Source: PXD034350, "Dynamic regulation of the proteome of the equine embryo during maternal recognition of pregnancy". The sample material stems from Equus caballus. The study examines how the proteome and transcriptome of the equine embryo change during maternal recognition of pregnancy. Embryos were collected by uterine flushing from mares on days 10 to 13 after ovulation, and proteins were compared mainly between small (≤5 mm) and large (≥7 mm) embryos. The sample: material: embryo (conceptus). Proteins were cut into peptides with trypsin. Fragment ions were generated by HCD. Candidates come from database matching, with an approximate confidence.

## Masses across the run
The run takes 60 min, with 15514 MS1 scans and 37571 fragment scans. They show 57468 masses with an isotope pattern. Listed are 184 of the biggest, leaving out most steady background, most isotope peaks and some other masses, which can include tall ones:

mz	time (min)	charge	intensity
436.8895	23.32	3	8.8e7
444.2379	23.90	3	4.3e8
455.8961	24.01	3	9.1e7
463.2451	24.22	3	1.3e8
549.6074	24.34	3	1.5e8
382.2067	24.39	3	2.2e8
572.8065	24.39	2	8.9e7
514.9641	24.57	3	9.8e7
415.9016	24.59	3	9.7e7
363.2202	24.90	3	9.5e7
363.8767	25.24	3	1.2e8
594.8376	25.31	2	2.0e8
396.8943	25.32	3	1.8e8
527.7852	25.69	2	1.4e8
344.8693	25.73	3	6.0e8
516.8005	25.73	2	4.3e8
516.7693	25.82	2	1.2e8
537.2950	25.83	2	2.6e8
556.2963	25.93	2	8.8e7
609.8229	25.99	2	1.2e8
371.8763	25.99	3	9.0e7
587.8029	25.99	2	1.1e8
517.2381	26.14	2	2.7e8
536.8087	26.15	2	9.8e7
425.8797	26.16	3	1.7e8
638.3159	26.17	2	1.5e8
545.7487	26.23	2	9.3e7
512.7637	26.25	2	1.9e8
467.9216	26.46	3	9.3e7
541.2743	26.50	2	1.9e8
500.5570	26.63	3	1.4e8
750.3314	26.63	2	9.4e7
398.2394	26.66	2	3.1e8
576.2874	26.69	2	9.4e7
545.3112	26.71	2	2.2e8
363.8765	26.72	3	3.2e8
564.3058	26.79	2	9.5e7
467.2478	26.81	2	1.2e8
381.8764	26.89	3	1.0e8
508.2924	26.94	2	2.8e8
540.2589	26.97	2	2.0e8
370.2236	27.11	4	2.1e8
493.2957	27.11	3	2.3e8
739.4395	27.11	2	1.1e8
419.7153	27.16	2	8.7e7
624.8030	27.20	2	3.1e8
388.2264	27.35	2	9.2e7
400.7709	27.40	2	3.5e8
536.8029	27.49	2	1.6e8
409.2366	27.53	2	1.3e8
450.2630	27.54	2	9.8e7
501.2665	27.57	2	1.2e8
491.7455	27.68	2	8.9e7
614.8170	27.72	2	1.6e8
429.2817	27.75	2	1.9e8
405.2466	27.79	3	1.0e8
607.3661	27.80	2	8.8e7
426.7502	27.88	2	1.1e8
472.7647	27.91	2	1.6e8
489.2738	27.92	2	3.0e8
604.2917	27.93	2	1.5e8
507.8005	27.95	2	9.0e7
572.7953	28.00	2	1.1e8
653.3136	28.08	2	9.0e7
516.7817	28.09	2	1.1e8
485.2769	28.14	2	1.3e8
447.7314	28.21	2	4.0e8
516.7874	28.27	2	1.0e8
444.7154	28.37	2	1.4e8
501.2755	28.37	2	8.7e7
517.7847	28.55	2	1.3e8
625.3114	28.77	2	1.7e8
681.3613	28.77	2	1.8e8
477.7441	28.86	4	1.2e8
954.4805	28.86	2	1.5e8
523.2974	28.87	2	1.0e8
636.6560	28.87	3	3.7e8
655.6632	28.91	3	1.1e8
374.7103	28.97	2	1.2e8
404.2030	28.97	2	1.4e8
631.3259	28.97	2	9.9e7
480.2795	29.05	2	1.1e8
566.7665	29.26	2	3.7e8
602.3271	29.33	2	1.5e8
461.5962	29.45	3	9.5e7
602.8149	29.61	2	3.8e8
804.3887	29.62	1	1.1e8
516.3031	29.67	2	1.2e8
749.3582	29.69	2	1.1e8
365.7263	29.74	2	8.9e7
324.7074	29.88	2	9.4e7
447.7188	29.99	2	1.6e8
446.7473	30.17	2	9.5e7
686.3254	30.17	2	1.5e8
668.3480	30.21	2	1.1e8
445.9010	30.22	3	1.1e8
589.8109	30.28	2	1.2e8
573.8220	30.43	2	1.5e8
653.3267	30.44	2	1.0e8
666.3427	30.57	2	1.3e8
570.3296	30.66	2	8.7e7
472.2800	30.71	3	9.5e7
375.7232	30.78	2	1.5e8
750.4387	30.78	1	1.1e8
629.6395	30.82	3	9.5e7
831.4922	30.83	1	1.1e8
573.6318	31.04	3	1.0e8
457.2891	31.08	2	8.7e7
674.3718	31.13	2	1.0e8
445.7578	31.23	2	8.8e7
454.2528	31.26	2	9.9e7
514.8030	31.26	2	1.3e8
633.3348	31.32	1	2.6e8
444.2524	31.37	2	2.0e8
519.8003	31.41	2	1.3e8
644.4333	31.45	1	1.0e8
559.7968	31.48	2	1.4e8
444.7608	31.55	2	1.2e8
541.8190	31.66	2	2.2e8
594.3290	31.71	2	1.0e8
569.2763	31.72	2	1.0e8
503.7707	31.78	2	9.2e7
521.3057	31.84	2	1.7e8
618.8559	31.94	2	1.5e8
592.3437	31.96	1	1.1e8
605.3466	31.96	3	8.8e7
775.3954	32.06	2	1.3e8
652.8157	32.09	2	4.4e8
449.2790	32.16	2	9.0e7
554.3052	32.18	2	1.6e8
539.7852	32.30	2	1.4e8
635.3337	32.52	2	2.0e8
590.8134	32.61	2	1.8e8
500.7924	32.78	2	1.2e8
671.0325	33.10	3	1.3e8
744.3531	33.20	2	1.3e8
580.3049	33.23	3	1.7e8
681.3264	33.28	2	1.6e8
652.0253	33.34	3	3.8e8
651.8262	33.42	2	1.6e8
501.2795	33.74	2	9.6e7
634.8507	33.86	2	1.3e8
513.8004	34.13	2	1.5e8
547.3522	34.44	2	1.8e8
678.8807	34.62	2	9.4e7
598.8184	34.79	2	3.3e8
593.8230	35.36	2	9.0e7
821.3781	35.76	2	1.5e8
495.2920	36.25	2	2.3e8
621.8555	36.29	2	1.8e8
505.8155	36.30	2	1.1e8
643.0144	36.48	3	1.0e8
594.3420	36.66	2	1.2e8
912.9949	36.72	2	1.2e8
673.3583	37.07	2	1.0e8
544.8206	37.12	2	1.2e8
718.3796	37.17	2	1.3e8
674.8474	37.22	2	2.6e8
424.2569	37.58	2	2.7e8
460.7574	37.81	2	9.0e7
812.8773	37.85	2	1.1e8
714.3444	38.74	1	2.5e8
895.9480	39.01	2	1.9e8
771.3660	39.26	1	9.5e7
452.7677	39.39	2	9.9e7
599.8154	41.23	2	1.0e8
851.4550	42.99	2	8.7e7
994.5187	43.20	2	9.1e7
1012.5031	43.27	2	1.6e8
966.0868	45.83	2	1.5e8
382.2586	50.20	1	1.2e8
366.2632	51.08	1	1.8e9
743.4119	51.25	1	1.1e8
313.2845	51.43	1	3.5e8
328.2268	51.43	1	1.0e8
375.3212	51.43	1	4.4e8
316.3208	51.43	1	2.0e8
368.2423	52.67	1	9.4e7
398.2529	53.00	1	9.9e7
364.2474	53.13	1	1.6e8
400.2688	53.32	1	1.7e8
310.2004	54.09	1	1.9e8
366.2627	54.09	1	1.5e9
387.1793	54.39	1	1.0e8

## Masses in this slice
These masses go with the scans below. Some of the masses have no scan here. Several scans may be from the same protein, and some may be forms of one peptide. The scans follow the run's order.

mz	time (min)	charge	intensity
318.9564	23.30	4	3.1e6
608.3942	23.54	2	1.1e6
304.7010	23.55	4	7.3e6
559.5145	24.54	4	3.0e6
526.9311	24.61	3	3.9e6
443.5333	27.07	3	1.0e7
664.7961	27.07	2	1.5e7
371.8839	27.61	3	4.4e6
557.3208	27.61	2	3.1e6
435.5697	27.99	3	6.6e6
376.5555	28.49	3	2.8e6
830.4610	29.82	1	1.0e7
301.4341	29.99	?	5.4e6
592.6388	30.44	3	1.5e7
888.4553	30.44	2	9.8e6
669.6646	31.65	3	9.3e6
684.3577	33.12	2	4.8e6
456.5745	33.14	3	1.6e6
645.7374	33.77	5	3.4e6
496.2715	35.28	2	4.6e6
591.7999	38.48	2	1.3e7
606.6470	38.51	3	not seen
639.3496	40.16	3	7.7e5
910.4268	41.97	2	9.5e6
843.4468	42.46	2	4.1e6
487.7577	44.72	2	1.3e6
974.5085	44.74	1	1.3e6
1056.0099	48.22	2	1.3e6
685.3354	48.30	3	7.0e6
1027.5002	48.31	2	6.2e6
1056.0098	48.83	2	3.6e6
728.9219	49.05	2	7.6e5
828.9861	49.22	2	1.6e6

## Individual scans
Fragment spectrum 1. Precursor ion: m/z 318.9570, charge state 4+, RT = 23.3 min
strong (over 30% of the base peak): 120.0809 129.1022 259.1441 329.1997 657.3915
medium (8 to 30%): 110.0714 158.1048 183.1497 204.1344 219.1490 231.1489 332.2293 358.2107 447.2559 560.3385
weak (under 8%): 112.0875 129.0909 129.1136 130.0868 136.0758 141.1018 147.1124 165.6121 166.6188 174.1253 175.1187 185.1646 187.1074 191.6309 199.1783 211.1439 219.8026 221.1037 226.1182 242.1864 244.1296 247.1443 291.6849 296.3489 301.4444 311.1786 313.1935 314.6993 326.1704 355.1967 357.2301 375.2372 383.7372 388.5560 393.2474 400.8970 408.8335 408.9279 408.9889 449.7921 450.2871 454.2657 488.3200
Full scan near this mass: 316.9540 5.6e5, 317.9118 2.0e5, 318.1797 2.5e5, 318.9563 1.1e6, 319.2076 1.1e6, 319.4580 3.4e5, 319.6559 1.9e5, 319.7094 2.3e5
Candidates:
- KFVIKPIDK(cam)K 0.45
- KFVIKPIDKK(cam) 0.30
Positional isomers that this scan does not fully resolve.
From: Ezrin (EZR, F7BPT4), if the peptide is right
Explained peaks for the leading candidate: imm(F) 120.0809; y1-H2O 129.1022; y1-NH3 130.0868; y1 147.1124; y2-NH3++ 158.1048; y2++ 166.6188; internal PI-CO 183.1497; internal PI 211.1439; internal FV-CO 219.1490; y5+++ 219.8026; internal IK 242.1864; internal FV 247.1443; b2-NH3 259.1441; parent-NH3++++ 314.6993; internal PID 326.1704; y5++ 329.1997; y2 332.2293; b3-H2O 357.2301; b3-NH3 358.2107; b3 375.2372; y6++ 393.2474; y3 447.2559; y7++ 449.7921; internal KPID 454.2657; b4 488.3200; y4 560.3385; y5 657.3915

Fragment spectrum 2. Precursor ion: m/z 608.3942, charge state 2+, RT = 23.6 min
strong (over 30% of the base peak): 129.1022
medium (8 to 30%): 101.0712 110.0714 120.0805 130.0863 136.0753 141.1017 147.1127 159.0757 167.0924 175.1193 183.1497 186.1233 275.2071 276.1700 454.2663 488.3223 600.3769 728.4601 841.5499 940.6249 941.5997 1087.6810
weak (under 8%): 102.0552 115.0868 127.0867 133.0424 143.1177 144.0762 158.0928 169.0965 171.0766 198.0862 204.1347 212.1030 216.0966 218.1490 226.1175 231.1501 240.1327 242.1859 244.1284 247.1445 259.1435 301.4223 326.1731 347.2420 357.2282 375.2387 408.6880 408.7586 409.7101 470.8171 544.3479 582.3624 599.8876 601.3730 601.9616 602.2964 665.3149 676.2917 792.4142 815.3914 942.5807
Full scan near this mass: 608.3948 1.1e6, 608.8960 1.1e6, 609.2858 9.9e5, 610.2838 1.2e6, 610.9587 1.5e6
Candidates:
- KFVIKPIDKK 0.99
From: Ezrin (EZR, F7BPT4)
Explained peaks: imm(F) 120.0805; y1-H2O 129.1022; y1-NH3 130.0863; y1 147.1127; b2-NH3 259.1435; y2 275.2071; b2 276.1700; internal PID 326.1731; a3 347.2420; b3-H2O 357.2282; b3 375.2387; internal KPID 454.2663; y8++ 470.8171; b4 488.3223; y9++ 544.3479; y5-H2O 582.3624; parent-NH3++ 599.8876; y5 600.3769; y6 728.4601; y7 841.5499; y8 940.6249; y9 1087.6810

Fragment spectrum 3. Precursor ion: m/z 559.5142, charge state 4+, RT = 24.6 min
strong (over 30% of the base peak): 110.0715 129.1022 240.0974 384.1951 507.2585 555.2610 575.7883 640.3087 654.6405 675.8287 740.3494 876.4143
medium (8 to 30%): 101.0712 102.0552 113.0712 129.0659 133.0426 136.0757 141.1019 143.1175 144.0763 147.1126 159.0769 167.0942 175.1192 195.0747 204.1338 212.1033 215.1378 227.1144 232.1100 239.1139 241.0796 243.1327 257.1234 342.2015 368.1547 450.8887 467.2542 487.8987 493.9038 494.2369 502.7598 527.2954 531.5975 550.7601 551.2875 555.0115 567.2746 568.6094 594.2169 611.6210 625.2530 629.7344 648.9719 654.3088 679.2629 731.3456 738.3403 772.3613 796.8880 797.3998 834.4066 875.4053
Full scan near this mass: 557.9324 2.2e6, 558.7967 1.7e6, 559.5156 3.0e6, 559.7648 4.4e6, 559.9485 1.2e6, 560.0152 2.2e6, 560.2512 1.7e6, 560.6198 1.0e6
Candidates:
- QQQEELEAEHGTGDRPSAPR 0.99
From: Bystin like (BYSL, F6RNL5)
Explained peaks: a1 101.0712; imm(E) 102.0552; imm(H) 110.0715; internal GT 159.0769; y1 175.1192; internal EL-CO 215.1378; b2-H2O 239.1139; b2-NH3 240.0974; internal EL 243.1327; b2 257.1234; y6++ 342.2015; b3-NH3 368.1547; y11+++ 384.1951; y13+++ 450.8887; y14+++ 493.9038; y14+++ isotope 494.2369; y10++ 507.2585; y5 527.2954; y15+++ 531.5975; parent-H2O++++ 555.0115; parent-NH3++++ 555.2610; y11-NH3++ 567.2746; y11++ 575.7883; b5-H2O 625.2530; y12++ 640.3087; y13++ 675.8287; y14-H2O++ 731.3456; b6-H2O 738.3403; y14++ 740.3494; y15++ 796.8880

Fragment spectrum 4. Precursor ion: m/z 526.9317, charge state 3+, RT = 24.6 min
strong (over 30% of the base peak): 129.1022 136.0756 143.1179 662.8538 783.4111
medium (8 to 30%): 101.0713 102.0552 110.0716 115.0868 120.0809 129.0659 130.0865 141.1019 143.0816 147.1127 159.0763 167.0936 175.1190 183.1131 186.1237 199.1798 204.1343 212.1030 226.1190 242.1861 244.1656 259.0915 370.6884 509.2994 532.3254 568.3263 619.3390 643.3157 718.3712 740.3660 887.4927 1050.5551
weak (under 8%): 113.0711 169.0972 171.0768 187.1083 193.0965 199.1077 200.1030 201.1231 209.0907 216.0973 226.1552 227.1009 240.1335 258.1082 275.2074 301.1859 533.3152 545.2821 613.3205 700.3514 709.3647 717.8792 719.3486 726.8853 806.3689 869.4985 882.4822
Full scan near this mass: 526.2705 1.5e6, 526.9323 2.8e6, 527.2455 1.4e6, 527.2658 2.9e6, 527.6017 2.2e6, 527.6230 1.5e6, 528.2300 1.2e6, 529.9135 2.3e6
Candidates:
- AAGAEEYAQQDAVKK 0.90
From: 2',3'-cyclic-nucleotide 3'-phosphodiesterase (CNP, A0A5F5PLR4)
Explained peaks: imm(Q) 101.0713; imm(E) 102.0552; a2 115.0868; y1-H2O 129.1022; y1-NH3 130.0865; imm(Y) 136.0756; b2 143.0816; y1 147.1127; b3 200.1030; y2 275.2074; y8 887.4927; y9 1050.5551

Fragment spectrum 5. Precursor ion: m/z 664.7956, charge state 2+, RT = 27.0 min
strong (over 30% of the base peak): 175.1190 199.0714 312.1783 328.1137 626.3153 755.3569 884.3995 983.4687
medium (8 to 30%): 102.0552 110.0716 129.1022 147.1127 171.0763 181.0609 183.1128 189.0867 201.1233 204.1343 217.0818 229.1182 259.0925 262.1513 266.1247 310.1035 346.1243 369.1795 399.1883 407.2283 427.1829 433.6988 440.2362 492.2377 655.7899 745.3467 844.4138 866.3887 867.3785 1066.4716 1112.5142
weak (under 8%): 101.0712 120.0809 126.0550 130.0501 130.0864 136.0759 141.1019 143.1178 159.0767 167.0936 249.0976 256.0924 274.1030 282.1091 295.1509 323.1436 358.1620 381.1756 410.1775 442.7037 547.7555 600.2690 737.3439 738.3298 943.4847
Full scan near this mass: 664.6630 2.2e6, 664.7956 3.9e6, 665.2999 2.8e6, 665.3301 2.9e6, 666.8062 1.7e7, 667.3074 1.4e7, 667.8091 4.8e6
Candidates:
- ESEVEEWQHR 0.99
From: Ezrin (EZR, F7BPT4)
Explained peaks: imm(Q) 101.0712; a1 102.0552; imm(H) 110.0716; y1 175.1190; a2 189.0867; b2-H2O 199.0714; internal EV-CO 201.1233; b2 217.0818; internal EV 229.1182; internal EE 259.0925; internal QH 266.1247; y2-NH3 295.1509; y2 312.1783; b3-H2O 328.1137; b3 346.1243; internal EVE 358.1620; y5-H2O++ 369.1795; b4-H2O 427.1829; y6-H2O++ 433.6988; y3 440.2362; y6++ 442.7037; y7++ 492.2377; y8-H2O++ 547.7555; y9++ 600.2690; y4 626.3153; parent-H2O++ 655.7899; y5-H2O 737.3439; y5-NH3 738.3298; y5 755.3569; y6-H2O 866.3887; y6-NH3 867.3785; y6 884.3995; y7 983.4687; y8 1112.5142

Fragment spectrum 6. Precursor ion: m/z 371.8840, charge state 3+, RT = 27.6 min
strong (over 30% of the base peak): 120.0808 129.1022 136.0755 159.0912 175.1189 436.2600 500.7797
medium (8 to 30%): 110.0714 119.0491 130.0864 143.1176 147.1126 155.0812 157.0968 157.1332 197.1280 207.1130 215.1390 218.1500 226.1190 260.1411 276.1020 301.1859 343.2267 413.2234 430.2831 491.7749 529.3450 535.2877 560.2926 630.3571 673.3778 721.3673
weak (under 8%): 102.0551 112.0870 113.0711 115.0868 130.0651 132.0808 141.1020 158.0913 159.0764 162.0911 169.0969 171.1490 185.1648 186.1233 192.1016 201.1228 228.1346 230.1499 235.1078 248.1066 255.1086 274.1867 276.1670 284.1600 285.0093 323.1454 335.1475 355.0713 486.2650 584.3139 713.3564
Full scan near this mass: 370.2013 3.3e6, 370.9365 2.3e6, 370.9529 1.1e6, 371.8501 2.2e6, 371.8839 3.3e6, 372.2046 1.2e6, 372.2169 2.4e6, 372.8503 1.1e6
Candidates:
- LEADRVAALR 0.99
From: Ezrin (EZR, F7BPT4)
Explained peaks: imm(E) 102.0551; imm(R-NH3) 112.0870; y1-NH3 158.0913; y1 175.1189; a2 215.1390; y6++ 343.2267; y8++ 436.2600; y9-H2O++ 491.7749; y9++ 500.7797; y5 529.3450

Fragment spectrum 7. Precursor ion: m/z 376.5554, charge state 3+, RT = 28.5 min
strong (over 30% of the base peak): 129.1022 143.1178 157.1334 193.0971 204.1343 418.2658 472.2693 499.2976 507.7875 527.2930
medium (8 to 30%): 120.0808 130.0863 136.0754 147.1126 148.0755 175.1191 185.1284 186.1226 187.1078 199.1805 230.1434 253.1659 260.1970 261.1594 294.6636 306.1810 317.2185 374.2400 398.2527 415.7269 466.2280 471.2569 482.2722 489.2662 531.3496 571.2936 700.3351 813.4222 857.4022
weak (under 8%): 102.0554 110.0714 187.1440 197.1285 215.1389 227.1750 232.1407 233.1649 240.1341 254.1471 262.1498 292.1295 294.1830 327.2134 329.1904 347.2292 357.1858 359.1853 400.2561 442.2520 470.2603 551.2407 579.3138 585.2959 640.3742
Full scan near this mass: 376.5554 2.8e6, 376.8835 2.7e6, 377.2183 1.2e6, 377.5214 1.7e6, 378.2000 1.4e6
Candidates:
- IALLEE(cam)ARR 0.30
From: Ezrin (EZR, F7BPT4), if the peptide is right
Explained peaks: imm(E) 102.0554; a2 157.1334; y1 175.1191; b2 185.1284; y4++ 294.6636; y5++ 359.1853; y6++ 415.7269; y7++ 472.2693; y8++ 507.7875; y4-NH3 571.2936; y5-NH3 700.3351; y6-NH3 813.4222

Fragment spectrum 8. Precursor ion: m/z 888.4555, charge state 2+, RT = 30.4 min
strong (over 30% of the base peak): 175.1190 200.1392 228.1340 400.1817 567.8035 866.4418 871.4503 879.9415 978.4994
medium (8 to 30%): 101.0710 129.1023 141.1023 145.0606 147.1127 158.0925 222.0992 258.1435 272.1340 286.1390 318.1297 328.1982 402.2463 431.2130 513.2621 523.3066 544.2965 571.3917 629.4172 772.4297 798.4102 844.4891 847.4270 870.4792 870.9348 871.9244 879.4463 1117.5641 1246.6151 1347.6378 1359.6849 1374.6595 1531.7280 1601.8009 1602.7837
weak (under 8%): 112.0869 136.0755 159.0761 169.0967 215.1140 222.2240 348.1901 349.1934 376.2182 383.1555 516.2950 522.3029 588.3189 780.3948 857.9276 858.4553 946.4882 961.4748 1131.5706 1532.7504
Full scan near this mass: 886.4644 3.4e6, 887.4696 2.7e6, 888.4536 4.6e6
Candidates:
- NLD(cam)IERPTYTNLNR 0.85
From: Uncharacterized protein (F7ANC9)
Explained peaks: imm(R-NH3) 112.0869; imm(Y) 136.0755; y1-NH3 158.0925; y1 175.1190; a2 200.1392; b2 228.1340; internal LD(cam)-CO 258.1435; y2-NH3 272.1340; internal LD(cam) 286.1390; b3-NH3 383.1555; b3 400.1817; y3 402.2463; b4 513.2621; y4 516.2950; y9++ 567.8035; y6 780.3948; b6 798.4102; parent-H2O++ 879.4463; parent-NH3++ 879.9415; y8-NH3 961.4748; y8 978.4994; y9-NH3 1117.5641; y10-NH3 1246.6151; b11 1374.6595; b13 1601.8009

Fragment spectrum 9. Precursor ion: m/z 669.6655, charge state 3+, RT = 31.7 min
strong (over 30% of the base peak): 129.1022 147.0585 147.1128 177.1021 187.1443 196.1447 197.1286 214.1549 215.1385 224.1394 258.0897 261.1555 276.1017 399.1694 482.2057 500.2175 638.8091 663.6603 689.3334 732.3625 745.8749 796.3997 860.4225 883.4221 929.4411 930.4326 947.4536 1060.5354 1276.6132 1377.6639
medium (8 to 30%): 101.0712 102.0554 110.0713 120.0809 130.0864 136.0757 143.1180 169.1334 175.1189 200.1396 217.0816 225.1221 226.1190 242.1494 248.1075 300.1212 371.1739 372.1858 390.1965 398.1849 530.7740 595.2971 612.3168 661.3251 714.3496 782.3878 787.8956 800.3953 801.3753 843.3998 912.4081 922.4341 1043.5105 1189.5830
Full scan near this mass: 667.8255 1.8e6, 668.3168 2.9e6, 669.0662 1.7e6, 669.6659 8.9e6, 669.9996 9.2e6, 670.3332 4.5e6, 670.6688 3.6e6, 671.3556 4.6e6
Candidates: unassigned

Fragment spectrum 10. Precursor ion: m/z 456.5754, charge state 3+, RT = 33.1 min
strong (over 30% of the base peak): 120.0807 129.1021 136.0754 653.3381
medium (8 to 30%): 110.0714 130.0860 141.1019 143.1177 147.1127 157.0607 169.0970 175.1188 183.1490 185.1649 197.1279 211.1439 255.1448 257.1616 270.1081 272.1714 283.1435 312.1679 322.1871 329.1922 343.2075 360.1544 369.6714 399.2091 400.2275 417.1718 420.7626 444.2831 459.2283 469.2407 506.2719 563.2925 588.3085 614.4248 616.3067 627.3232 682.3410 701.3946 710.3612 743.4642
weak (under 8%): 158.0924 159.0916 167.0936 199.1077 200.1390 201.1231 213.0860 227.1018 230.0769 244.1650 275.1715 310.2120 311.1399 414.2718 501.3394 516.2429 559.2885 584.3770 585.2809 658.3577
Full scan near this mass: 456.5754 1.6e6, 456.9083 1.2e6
Candidates:
- KAPD(cam)FVFYAPR 0.40
- (cam)-KAPDFVFYAPR 0.25
Positional isomers that this scan does not fully resolve.
From: Ezrin (EZR, F7BPT4), if the peptide is right
Explained peaks for the leading candidate: imm(F) 120.0807; imm(Y) 136.0754; y1-NH3 158.0924; y1 175.1188; b2 200.1390; y2-NH3 255.1448; y2 272.1714; y3 343.2075; b4 469.2407; y4 506.2719; internal PD(cam)FV 516.2429; b5 616.3067; y5 653.3381

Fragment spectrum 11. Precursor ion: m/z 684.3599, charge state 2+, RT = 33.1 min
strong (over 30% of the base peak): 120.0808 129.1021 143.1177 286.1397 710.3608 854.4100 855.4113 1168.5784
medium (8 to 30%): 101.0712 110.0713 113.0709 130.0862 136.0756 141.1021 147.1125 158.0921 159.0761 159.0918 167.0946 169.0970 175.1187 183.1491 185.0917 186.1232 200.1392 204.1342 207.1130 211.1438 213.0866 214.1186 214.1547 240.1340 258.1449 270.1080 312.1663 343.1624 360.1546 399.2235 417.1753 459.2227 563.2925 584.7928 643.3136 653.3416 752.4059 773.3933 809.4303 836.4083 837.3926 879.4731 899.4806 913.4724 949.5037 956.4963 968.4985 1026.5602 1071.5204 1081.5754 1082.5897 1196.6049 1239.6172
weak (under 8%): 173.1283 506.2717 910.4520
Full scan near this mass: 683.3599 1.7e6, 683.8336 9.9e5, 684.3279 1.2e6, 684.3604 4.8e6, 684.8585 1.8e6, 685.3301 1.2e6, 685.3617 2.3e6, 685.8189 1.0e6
Candidates: unknown

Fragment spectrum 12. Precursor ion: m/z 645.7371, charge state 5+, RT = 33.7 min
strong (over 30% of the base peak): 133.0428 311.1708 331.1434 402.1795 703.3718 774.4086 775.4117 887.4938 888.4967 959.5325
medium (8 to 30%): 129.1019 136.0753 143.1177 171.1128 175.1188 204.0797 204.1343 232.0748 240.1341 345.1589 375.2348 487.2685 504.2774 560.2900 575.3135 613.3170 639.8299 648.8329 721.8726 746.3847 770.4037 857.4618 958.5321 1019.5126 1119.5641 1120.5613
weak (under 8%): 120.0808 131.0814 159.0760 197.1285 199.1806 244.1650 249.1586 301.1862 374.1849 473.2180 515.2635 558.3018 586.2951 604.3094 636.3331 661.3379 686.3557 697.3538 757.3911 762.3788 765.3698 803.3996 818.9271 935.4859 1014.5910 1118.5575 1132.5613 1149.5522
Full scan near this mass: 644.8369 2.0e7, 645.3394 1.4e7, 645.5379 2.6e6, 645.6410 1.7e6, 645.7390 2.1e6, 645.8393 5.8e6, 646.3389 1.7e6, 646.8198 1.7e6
Candidates:
- T(fo)KEELHLVM(ox)TAPPPPPPPVYEPVSYHVR 0.20
- TKEELHLVM(ox)T(fo)APPPPPPPVYEPVSYHVR 0.05
- TK(fo)EELHLVM(ox)TAPPPPPPPVYEPVSYHVR 0.05
Positional isomers that this scan does not fully resolve.
From: Ezrin (EZR, F7BPT4), if the peptide is right
Explained peaks for the leading candidate: imm(Y) 136.0753; y1 175.1188; b2-H2O 240.1341; y5 661.3379; y12++ 721.8726; b13++ 746.3847; y13++ 770.4037; y14++ 818.9271; y7 857.4618; y9-NH3 1132.5613; y9 1149.5522

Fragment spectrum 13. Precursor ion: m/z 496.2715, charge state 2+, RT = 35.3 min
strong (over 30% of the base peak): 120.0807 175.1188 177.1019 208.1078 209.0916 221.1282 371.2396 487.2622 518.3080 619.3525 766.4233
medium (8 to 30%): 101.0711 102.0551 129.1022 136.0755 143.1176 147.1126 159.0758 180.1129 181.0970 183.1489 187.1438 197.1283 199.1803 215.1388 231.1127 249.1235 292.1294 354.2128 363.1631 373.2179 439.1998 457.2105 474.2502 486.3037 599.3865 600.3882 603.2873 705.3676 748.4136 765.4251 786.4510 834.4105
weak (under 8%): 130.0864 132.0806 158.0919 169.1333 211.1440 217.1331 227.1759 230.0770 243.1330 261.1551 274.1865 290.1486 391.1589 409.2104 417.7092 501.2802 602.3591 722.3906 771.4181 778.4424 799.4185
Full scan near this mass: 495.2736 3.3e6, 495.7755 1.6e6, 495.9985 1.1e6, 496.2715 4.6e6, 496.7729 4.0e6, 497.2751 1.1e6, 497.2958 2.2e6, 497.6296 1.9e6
Candidates:
- QPFTFPVR 0.99
From: Chromosome 7 C11orf54 homolog (C11orf54, A0A9L0SK67)
Explained peaks: a1 101.0711; imm(F) 120.0807; y1-NH3 158.0919; internal PV-CO 169.1333; y1 175.1188; internal PV 197.1283; b2-H2O 208.1078; b2-NH3 209.0916; internal FT-CO 221.1282; internal FT-H2O 231.1127; internal FT 249.1235; y2 274.1865; y3-NH3 354.2128; y3 371.2396; b4-NH3 457.2105; parent-H2O++ 487.2622; y4-NH3 501.2802; y4 518.3080; b5-H2O 603.2873; y5 619.3525; y6-H2O 748.4136; y6 766.4233; b7-H2O 799.4185

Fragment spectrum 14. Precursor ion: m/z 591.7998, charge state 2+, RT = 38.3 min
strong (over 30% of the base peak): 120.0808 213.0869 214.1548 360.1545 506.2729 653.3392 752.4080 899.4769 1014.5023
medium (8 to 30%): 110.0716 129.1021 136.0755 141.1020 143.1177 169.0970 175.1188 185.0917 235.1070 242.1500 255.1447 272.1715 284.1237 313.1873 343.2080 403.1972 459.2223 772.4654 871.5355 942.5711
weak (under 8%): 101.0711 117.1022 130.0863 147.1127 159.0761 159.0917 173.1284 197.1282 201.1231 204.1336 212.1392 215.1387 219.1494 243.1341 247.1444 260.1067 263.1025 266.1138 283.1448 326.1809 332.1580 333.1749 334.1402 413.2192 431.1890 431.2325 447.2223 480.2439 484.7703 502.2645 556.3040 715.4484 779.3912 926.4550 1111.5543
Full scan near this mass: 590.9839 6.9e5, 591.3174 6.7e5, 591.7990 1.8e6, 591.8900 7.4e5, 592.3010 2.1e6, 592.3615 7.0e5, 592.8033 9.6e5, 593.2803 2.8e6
Candidates:
- APDFVFYAPR 0.99
From: Ezrin (EZR, F7BPT4)
Explained peaks: imm(F) 120.0808; imm(Y) 136.0755; a2 141.1020; b2 169.0970; y1 175.1188; internal PD-CO 185.0917; internal PD 213.0869; internal FV-CO 219.1494; internal YA 235.1070; internal FV 247.1444; y2-NH3 255.1447; internal DF 263.1025; b3-H2O 266.1138; y2 272.1715; b3 284.1237; y3-NH3 326.1809; internal YAP 332.1580; y3 343.2080; internal PDF 360.1545; a4 403.1972; b4 431.1890; internal PDFV 459.2223; y4 506.2729; y5 653.3392; y6 752.4080; y7 899.4769; y8 1014.5023; y9 1111.5543

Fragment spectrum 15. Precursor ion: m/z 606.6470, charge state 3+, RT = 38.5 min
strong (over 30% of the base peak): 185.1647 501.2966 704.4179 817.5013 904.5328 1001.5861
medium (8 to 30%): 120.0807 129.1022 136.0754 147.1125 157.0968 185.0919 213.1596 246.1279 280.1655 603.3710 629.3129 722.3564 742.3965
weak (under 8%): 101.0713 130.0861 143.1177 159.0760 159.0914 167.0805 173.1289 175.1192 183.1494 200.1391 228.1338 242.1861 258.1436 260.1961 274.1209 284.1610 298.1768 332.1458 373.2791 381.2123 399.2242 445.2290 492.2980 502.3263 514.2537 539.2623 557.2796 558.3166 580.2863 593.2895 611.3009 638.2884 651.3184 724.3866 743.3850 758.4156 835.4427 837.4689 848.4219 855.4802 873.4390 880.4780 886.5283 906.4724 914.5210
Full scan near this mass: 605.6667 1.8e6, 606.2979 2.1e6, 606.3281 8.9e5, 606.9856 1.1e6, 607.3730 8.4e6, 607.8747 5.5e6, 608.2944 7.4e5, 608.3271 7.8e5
Candidates:
- (carb)-MVPVSVQQALAAYNQR 0.40
From: Programmed cell death 6-interacting protein (PDCD6IP, A0A3Q2HWB5), if the peptide is right
Explained peaks: imm(Q) 101.0713; imm(Y) 136.0754; y1 175.1192; a2 246.1279; b2 274.1209; y8-NH3++ 445.2290; b5-H2O 539.2623; b5 557.2796; y4 580.2863; y5 651.3184; y6 722.3564; y13++ 724.3866; y7 835.4427; y8 906.4724

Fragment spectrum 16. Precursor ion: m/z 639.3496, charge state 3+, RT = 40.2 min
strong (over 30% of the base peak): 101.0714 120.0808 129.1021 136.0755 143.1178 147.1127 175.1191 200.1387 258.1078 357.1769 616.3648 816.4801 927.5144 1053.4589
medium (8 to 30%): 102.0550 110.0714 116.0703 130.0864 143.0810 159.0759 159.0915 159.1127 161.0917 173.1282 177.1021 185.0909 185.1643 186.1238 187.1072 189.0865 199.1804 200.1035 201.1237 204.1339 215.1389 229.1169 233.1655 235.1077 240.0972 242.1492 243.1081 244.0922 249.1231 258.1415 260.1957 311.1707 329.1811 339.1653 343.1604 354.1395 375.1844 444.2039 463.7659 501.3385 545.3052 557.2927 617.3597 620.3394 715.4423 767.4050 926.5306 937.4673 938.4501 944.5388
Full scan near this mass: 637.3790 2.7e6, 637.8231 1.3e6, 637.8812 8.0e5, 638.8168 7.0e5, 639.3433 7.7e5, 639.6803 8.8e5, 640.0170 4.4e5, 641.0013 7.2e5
Candidates:
- STSVIEQGGIQTVDQLIK 0.99
From: Programmed cell death 6-interacting protein (PDCD6IP, A0A3Q2HWB5)
Explained peaks: imm(Q) 101.0714; imm(E) 102.0550; y1-H2O 129.1021; y1-NH3 130.0864; y1 147.1127; a2 161.0917; b2 189.0865; internal QGG 243.1081; b3-H2O 258.1078; y2 260.1957; internal QTV-H2O 311.1707; internal QTV 329.1811; internal VDQ 343.1604; b4-H2O 357.1769; b4 375.1844; y8-H2O++ 463.7659; y4 501.3385; y5 616.3648; y7 816.4801; y8-H2O 926.5306; y8-NH3 927.5144; y8 944.5388

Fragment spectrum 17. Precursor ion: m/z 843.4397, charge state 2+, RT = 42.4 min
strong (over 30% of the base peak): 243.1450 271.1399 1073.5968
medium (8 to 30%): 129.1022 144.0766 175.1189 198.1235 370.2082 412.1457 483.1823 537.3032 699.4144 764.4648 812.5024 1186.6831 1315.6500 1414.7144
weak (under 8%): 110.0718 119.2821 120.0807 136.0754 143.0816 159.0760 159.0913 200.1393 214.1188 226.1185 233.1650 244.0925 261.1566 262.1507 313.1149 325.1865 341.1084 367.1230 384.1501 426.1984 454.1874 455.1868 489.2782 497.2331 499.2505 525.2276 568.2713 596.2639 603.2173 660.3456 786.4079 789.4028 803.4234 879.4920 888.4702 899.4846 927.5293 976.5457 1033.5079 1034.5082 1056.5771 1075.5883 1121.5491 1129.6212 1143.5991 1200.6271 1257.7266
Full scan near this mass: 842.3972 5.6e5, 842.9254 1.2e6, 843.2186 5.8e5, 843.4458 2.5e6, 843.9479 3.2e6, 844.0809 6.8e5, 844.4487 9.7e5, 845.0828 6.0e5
Candidates:
- AANN(deam)GALPPDLSYIIR 0.45
- AAN(deam)NGALPPDLSYIIR 0.40
Positional isomers that this scan does not fully resolve.
From: Cytochrome c1, heme protein, mitochondrial (CYC1, A0A9L0R7C9)
Explained peaks for the leading candidate: imm(Y) 136.0754; b2 143.0816; y1 175.1189; internal N(deam)GA 244.0925; b5-NH3 412.1457; b6-NH3 483.1823; y9++ 537.3032; b7-NH3 596.2639; y6 764.4648; y7 879.4920; y8 976.5457; y9-NH3 1056.5771; y9 1073.5968; y10 1186.6831; y11 1257.7266

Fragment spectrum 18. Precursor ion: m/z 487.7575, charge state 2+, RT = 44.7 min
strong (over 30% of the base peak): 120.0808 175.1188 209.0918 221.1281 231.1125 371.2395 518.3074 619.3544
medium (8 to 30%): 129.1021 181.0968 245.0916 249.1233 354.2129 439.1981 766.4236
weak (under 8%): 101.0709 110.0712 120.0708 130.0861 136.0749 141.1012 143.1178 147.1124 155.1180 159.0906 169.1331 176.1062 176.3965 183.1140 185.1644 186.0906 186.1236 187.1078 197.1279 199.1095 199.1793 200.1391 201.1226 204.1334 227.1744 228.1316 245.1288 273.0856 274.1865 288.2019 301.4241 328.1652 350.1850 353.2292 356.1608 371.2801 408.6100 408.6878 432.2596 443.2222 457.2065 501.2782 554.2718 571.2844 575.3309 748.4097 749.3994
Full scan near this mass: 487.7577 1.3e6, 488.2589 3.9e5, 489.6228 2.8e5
Against scan 13, this peptide measures about 17.03 Da lighter. Recurring here: that scan's y1, y2, y3, y4, y5 and y6.
Candidates:
- (pyro)-QPFTFPVR 0.99
From: Chromosome 7 C11orf54 homolog (C11orf54, A0A9L0SK67)
Explained peaks: imm(Q) 101.0709; imm(F) 120.0808; internal PV-CO 169.1331; y1 175.1188; a2 181.0968; internal PV 197.1279; b2 209.0918; internal FT-CO 221.1281; internal FT-H2O 231.1125; internal PF 245.1288; internal FT 249.1233; y2 274.1865; a3 328.1652; y3-H2O 353.2292; y3-NH3 354.2129; b3 356.1608; y3 371.2395; b4-H2O 439.1981; b4 457.2065; y4-NH3 501.2782; y4 518.3074; y5 619.3544; y6-H2O 748.4097; y6-NH3 749.3994; y6 766.4236

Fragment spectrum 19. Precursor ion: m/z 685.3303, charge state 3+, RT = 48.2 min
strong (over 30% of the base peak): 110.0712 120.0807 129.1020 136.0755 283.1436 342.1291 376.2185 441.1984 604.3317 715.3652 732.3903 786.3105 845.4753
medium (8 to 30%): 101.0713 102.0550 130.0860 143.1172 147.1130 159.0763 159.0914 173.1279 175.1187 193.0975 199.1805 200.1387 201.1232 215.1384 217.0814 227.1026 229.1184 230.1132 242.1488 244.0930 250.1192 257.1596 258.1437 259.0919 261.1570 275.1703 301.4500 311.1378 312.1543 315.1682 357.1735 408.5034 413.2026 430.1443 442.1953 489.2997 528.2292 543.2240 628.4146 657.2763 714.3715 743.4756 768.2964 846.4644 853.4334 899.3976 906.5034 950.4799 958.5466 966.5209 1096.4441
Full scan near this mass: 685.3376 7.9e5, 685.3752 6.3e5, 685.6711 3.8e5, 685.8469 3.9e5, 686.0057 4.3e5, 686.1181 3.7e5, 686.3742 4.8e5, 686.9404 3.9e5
Candidates:
- FYPEDVSEELIQDITQK 0.90
From: Ezrin (EZR, F7BPT4)
Explained peaks: imm(Q) 101.0713; imm(E) 102.0550; imm(F) 120.0807; y1-H2O 129.1020; y1-NH3 130.0860; imm(Y) 136.0755; y1 147.1130; internal DI-CO 201.1232; internal IT 215.1384; internal SE 217.0814; internal PE 227.1026; internal DI 229.1184; internal TQ 230.1132; internal IQ 242.1488; internal QD 244.0930; y2-H2O 257.1596; y2-NH3 258.1437; internal EE 259.0919; y2 275.1703; a2 283.1436; b2 311.1378; internal PED 342.1291; internal IQD 357.1735; y3 376.2185; internal PEDV 441.1984; y4 489.2997; internal PEDVS 528.2292; y5 604.3317; y6-H2O 714.3715; y6-NH3 715.3652; y6 732.3903; y7 845.4753; y8 958.5466; b9 1096.4441

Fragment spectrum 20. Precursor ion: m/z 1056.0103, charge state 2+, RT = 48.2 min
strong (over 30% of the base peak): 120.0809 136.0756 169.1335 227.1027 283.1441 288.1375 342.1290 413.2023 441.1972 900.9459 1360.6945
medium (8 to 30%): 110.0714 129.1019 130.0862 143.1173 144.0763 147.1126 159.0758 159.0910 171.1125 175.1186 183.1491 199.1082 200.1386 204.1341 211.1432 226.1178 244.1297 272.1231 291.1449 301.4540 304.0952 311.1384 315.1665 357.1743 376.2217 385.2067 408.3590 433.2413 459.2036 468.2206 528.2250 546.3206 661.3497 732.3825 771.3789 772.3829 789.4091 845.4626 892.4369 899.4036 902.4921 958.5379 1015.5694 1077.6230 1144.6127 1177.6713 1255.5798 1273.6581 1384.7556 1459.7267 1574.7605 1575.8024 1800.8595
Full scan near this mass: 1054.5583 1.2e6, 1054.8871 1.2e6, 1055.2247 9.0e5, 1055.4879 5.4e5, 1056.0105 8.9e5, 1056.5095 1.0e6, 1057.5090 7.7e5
Candidates: unknown

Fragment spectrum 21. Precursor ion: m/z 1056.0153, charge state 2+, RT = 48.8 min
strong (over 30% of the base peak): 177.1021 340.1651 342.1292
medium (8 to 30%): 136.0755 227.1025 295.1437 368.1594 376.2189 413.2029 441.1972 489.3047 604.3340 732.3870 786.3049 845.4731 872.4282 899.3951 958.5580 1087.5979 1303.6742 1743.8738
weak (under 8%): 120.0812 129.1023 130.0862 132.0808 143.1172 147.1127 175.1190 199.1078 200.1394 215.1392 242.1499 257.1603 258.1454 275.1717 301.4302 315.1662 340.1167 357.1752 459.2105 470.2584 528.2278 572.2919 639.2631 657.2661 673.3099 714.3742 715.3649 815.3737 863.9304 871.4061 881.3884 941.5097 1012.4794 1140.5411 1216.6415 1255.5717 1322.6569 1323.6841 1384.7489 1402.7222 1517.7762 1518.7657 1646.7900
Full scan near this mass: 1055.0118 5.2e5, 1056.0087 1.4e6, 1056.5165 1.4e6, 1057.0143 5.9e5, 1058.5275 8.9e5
Relative to scan 19, this peptide measures about 57.05 Da heavier. Shared peaks include that scan's y1, y2, y3, y4, y5, y6, y7 and y8.
Candidates:
- (cam)-FYPEDVSEELIQDITQK 0.65
From: Ezrin (EZR, F7BPT4), if the peptide is right
Explained peaks: imm(F) 120.0812; y1-H2O 129.1023; y1-NH3 130.0862; imm(Y) 136.0755; y1 147.1127; a1 177.1021; internal PE-CO 199.1078; internal IT 215.1392; internal PE 227.1025; internal IQ 242.1499; y2-H2O 257.1603; y2-NH3 258.1454; y2 275.1717; a2 340.1651; internal PED 342.1292; internal IQD 357.1752; b2 368.1594; y3 376.2189; internal PEDV 441.1972; internal SEEL 459.2105; internal LIQD 470.2584; y4 489.3047; internal PEDVS 528.2278; y5 604.3340; y6-H2O 714.3742; y6-NH3 715.3649; y6 732.3870; y7 845.4731; y15-NH3++ 863.9304; y15++ 872.4282; y8 958.5580; y9 1087.5979; y10 1216.6415; y11 1303.6742; y12-H2O 1384.7489; y13 1517.7762; y15 1743.8738

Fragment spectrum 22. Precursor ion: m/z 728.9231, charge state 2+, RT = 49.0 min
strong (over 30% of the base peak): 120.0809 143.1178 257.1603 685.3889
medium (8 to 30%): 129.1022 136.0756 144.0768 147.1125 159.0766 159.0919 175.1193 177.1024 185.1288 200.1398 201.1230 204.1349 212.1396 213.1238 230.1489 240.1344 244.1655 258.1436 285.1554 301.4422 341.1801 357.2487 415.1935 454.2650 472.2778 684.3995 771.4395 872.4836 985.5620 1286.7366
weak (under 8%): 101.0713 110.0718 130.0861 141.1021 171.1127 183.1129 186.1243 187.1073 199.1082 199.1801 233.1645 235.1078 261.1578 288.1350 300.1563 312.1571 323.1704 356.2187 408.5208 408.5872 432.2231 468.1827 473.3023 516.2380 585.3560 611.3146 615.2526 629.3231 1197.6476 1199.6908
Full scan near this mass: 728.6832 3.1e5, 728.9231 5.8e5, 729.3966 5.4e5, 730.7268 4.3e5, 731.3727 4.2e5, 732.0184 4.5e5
Candidates:
- (cam)-ISTLLTWLDLPK 0.85
From: Ectonucleotide pyrophosphatase/phosphodiesterase family member 3 (ENPP3, F7CLE3)
Explained peaks: y1-H2O 129.1022; y1-NH3 130.0861; a1 143.1178; y1 147.1125; imm(W) 159.0919; b1 171.1127; a2 230.1489; b2-H2O 240.1344; y2 244.1655; b2 258.1436; b3-H2O 341.1801; y3 357.2487; internal WLD 415.1935; b4-H2O 454.2650; b4 472.2778; b5 585.3560; y6 771.4395; b7 872.4836; b8 985.5620; y10 1199.6908; y11 1286.7366

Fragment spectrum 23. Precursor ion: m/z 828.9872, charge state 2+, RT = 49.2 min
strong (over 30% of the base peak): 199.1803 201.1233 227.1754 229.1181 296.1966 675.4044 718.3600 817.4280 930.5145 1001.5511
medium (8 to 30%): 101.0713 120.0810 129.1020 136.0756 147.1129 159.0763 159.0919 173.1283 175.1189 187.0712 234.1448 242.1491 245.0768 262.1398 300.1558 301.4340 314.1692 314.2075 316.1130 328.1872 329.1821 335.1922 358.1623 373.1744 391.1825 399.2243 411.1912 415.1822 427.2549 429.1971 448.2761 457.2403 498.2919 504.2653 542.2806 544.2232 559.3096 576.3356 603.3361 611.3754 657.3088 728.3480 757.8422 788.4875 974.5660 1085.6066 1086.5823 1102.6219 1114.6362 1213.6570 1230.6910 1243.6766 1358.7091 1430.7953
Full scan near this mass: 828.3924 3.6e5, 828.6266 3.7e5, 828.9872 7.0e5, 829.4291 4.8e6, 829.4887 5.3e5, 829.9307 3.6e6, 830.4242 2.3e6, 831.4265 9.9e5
Candidates:
- LISIQQWLVQLTSK 0.99
From: ATP synthase F(0) complex subunit a (MT-ATP6, P48662)
Explained peaks: imm(Q) 101.0713; y1-H2O 129.1020; y1 147.1129; imm(W) 159.0919; a2 199.1803; b2 227.1754; y2 234.1448; b3-H2O 296.1966; b3 314.2075; internal SIQ 329.1821; y3 335.1922; y4 448.2761; internal SIQQ 457.2403; y5-NH3 559.3096; y5 576.3356; y6 675.4044; y7 788.4875; y8 974.5660; y9-NH3 1085.6066; y9 1102.6219; y10-NH3 1213.6570; y10 1230.6910; y12 1430.7953

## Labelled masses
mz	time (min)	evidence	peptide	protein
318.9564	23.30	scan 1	KFVIKPIDK(cam)K (only a guess)	EZR, if the peptide is right
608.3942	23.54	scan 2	KFVIKPIDKK	EZR
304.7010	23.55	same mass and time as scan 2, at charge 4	KFVIKPIDKK	EZR
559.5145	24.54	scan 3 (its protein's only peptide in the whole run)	QQQEELEAEHGTGDRPSAPR	BYSL (rests on one peptide)
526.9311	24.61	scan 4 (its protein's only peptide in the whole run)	AAGAEEYAQQDAVKK	CNP (rests on one peptide)
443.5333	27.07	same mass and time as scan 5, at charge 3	ESEVEEWQHR	EZR
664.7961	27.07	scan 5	ESEVEEWQHR	EZR
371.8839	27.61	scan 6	LEADRVAALR	EZR
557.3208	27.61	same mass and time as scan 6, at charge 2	LEADRVAALR	EZR
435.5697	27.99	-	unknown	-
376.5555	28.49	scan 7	IALLEE(cam)ARR (only a guess)	EZR, if the peptide is right
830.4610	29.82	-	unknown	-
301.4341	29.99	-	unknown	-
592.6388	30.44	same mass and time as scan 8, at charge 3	NLD(cam)IERPTYTNLNR	Uncharacterized protein (F7ANC9)
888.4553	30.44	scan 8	NLD(cam)IERPTYTNLNR	Uncharacterized protein (F7ANC9)
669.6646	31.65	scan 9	unknown	-
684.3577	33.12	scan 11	unknown	-
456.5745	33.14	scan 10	KAPD(cam)FVFYAPR (only a guess)	EZR, if the peptide is right
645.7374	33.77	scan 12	T(fo)KEELHLVM(ox)TAPPPPPPPVYEPVSYHVR (only a guess)	EZR, if the peptide is right
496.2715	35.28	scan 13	QPFTFPVR	C11orf54
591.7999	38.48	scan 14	APDFVFYAPR	EZR
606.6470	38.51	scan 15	(carb)-MVPVSVQQALAAYNQR (only a guess)	PDCD6IP, if the peptide is right
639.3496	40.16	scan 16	STSVIEQGGIQTVDQLIK	PDCD6IP
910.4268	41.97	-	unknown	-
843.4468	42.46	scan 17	AANN(deam)GALPPDLSYIIR (site uncertain)	CYC1
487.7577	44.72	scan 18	(pyro)-QPFTFPVR	C11orf54
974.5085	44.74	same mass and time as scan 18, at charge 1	(pyro)-QPFTFPVR	C11orf54
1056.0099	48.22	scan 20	unknown	-
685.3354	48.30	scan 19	FYPEDVSEELIQDITQK	EZR
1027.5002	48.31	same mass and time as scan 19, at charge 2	FYPEDVSEELIQDITQK	EZR
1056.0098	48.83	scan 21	(cam)-FYPEDVSEELIQDITQK (uncertain)	EZR, if the peptide is right
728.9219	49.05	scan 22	(cam)-ISTLLTWLDLPK	ENPP3
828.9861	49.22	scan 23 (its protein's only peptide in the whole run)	LISIQQWLVQLTSK	MT-ATP6 (rests on one peptide)

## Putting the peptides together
- Scans 2, 5, 6, 14 and 19: 5 peptides of Ezrin (EZR, F7BPT4). These scans cover residues 162-178, 332-351, 467-476 and 517-526 of its 664 residues. Scans 1, 7, 10, 12 and 21 may belong here too.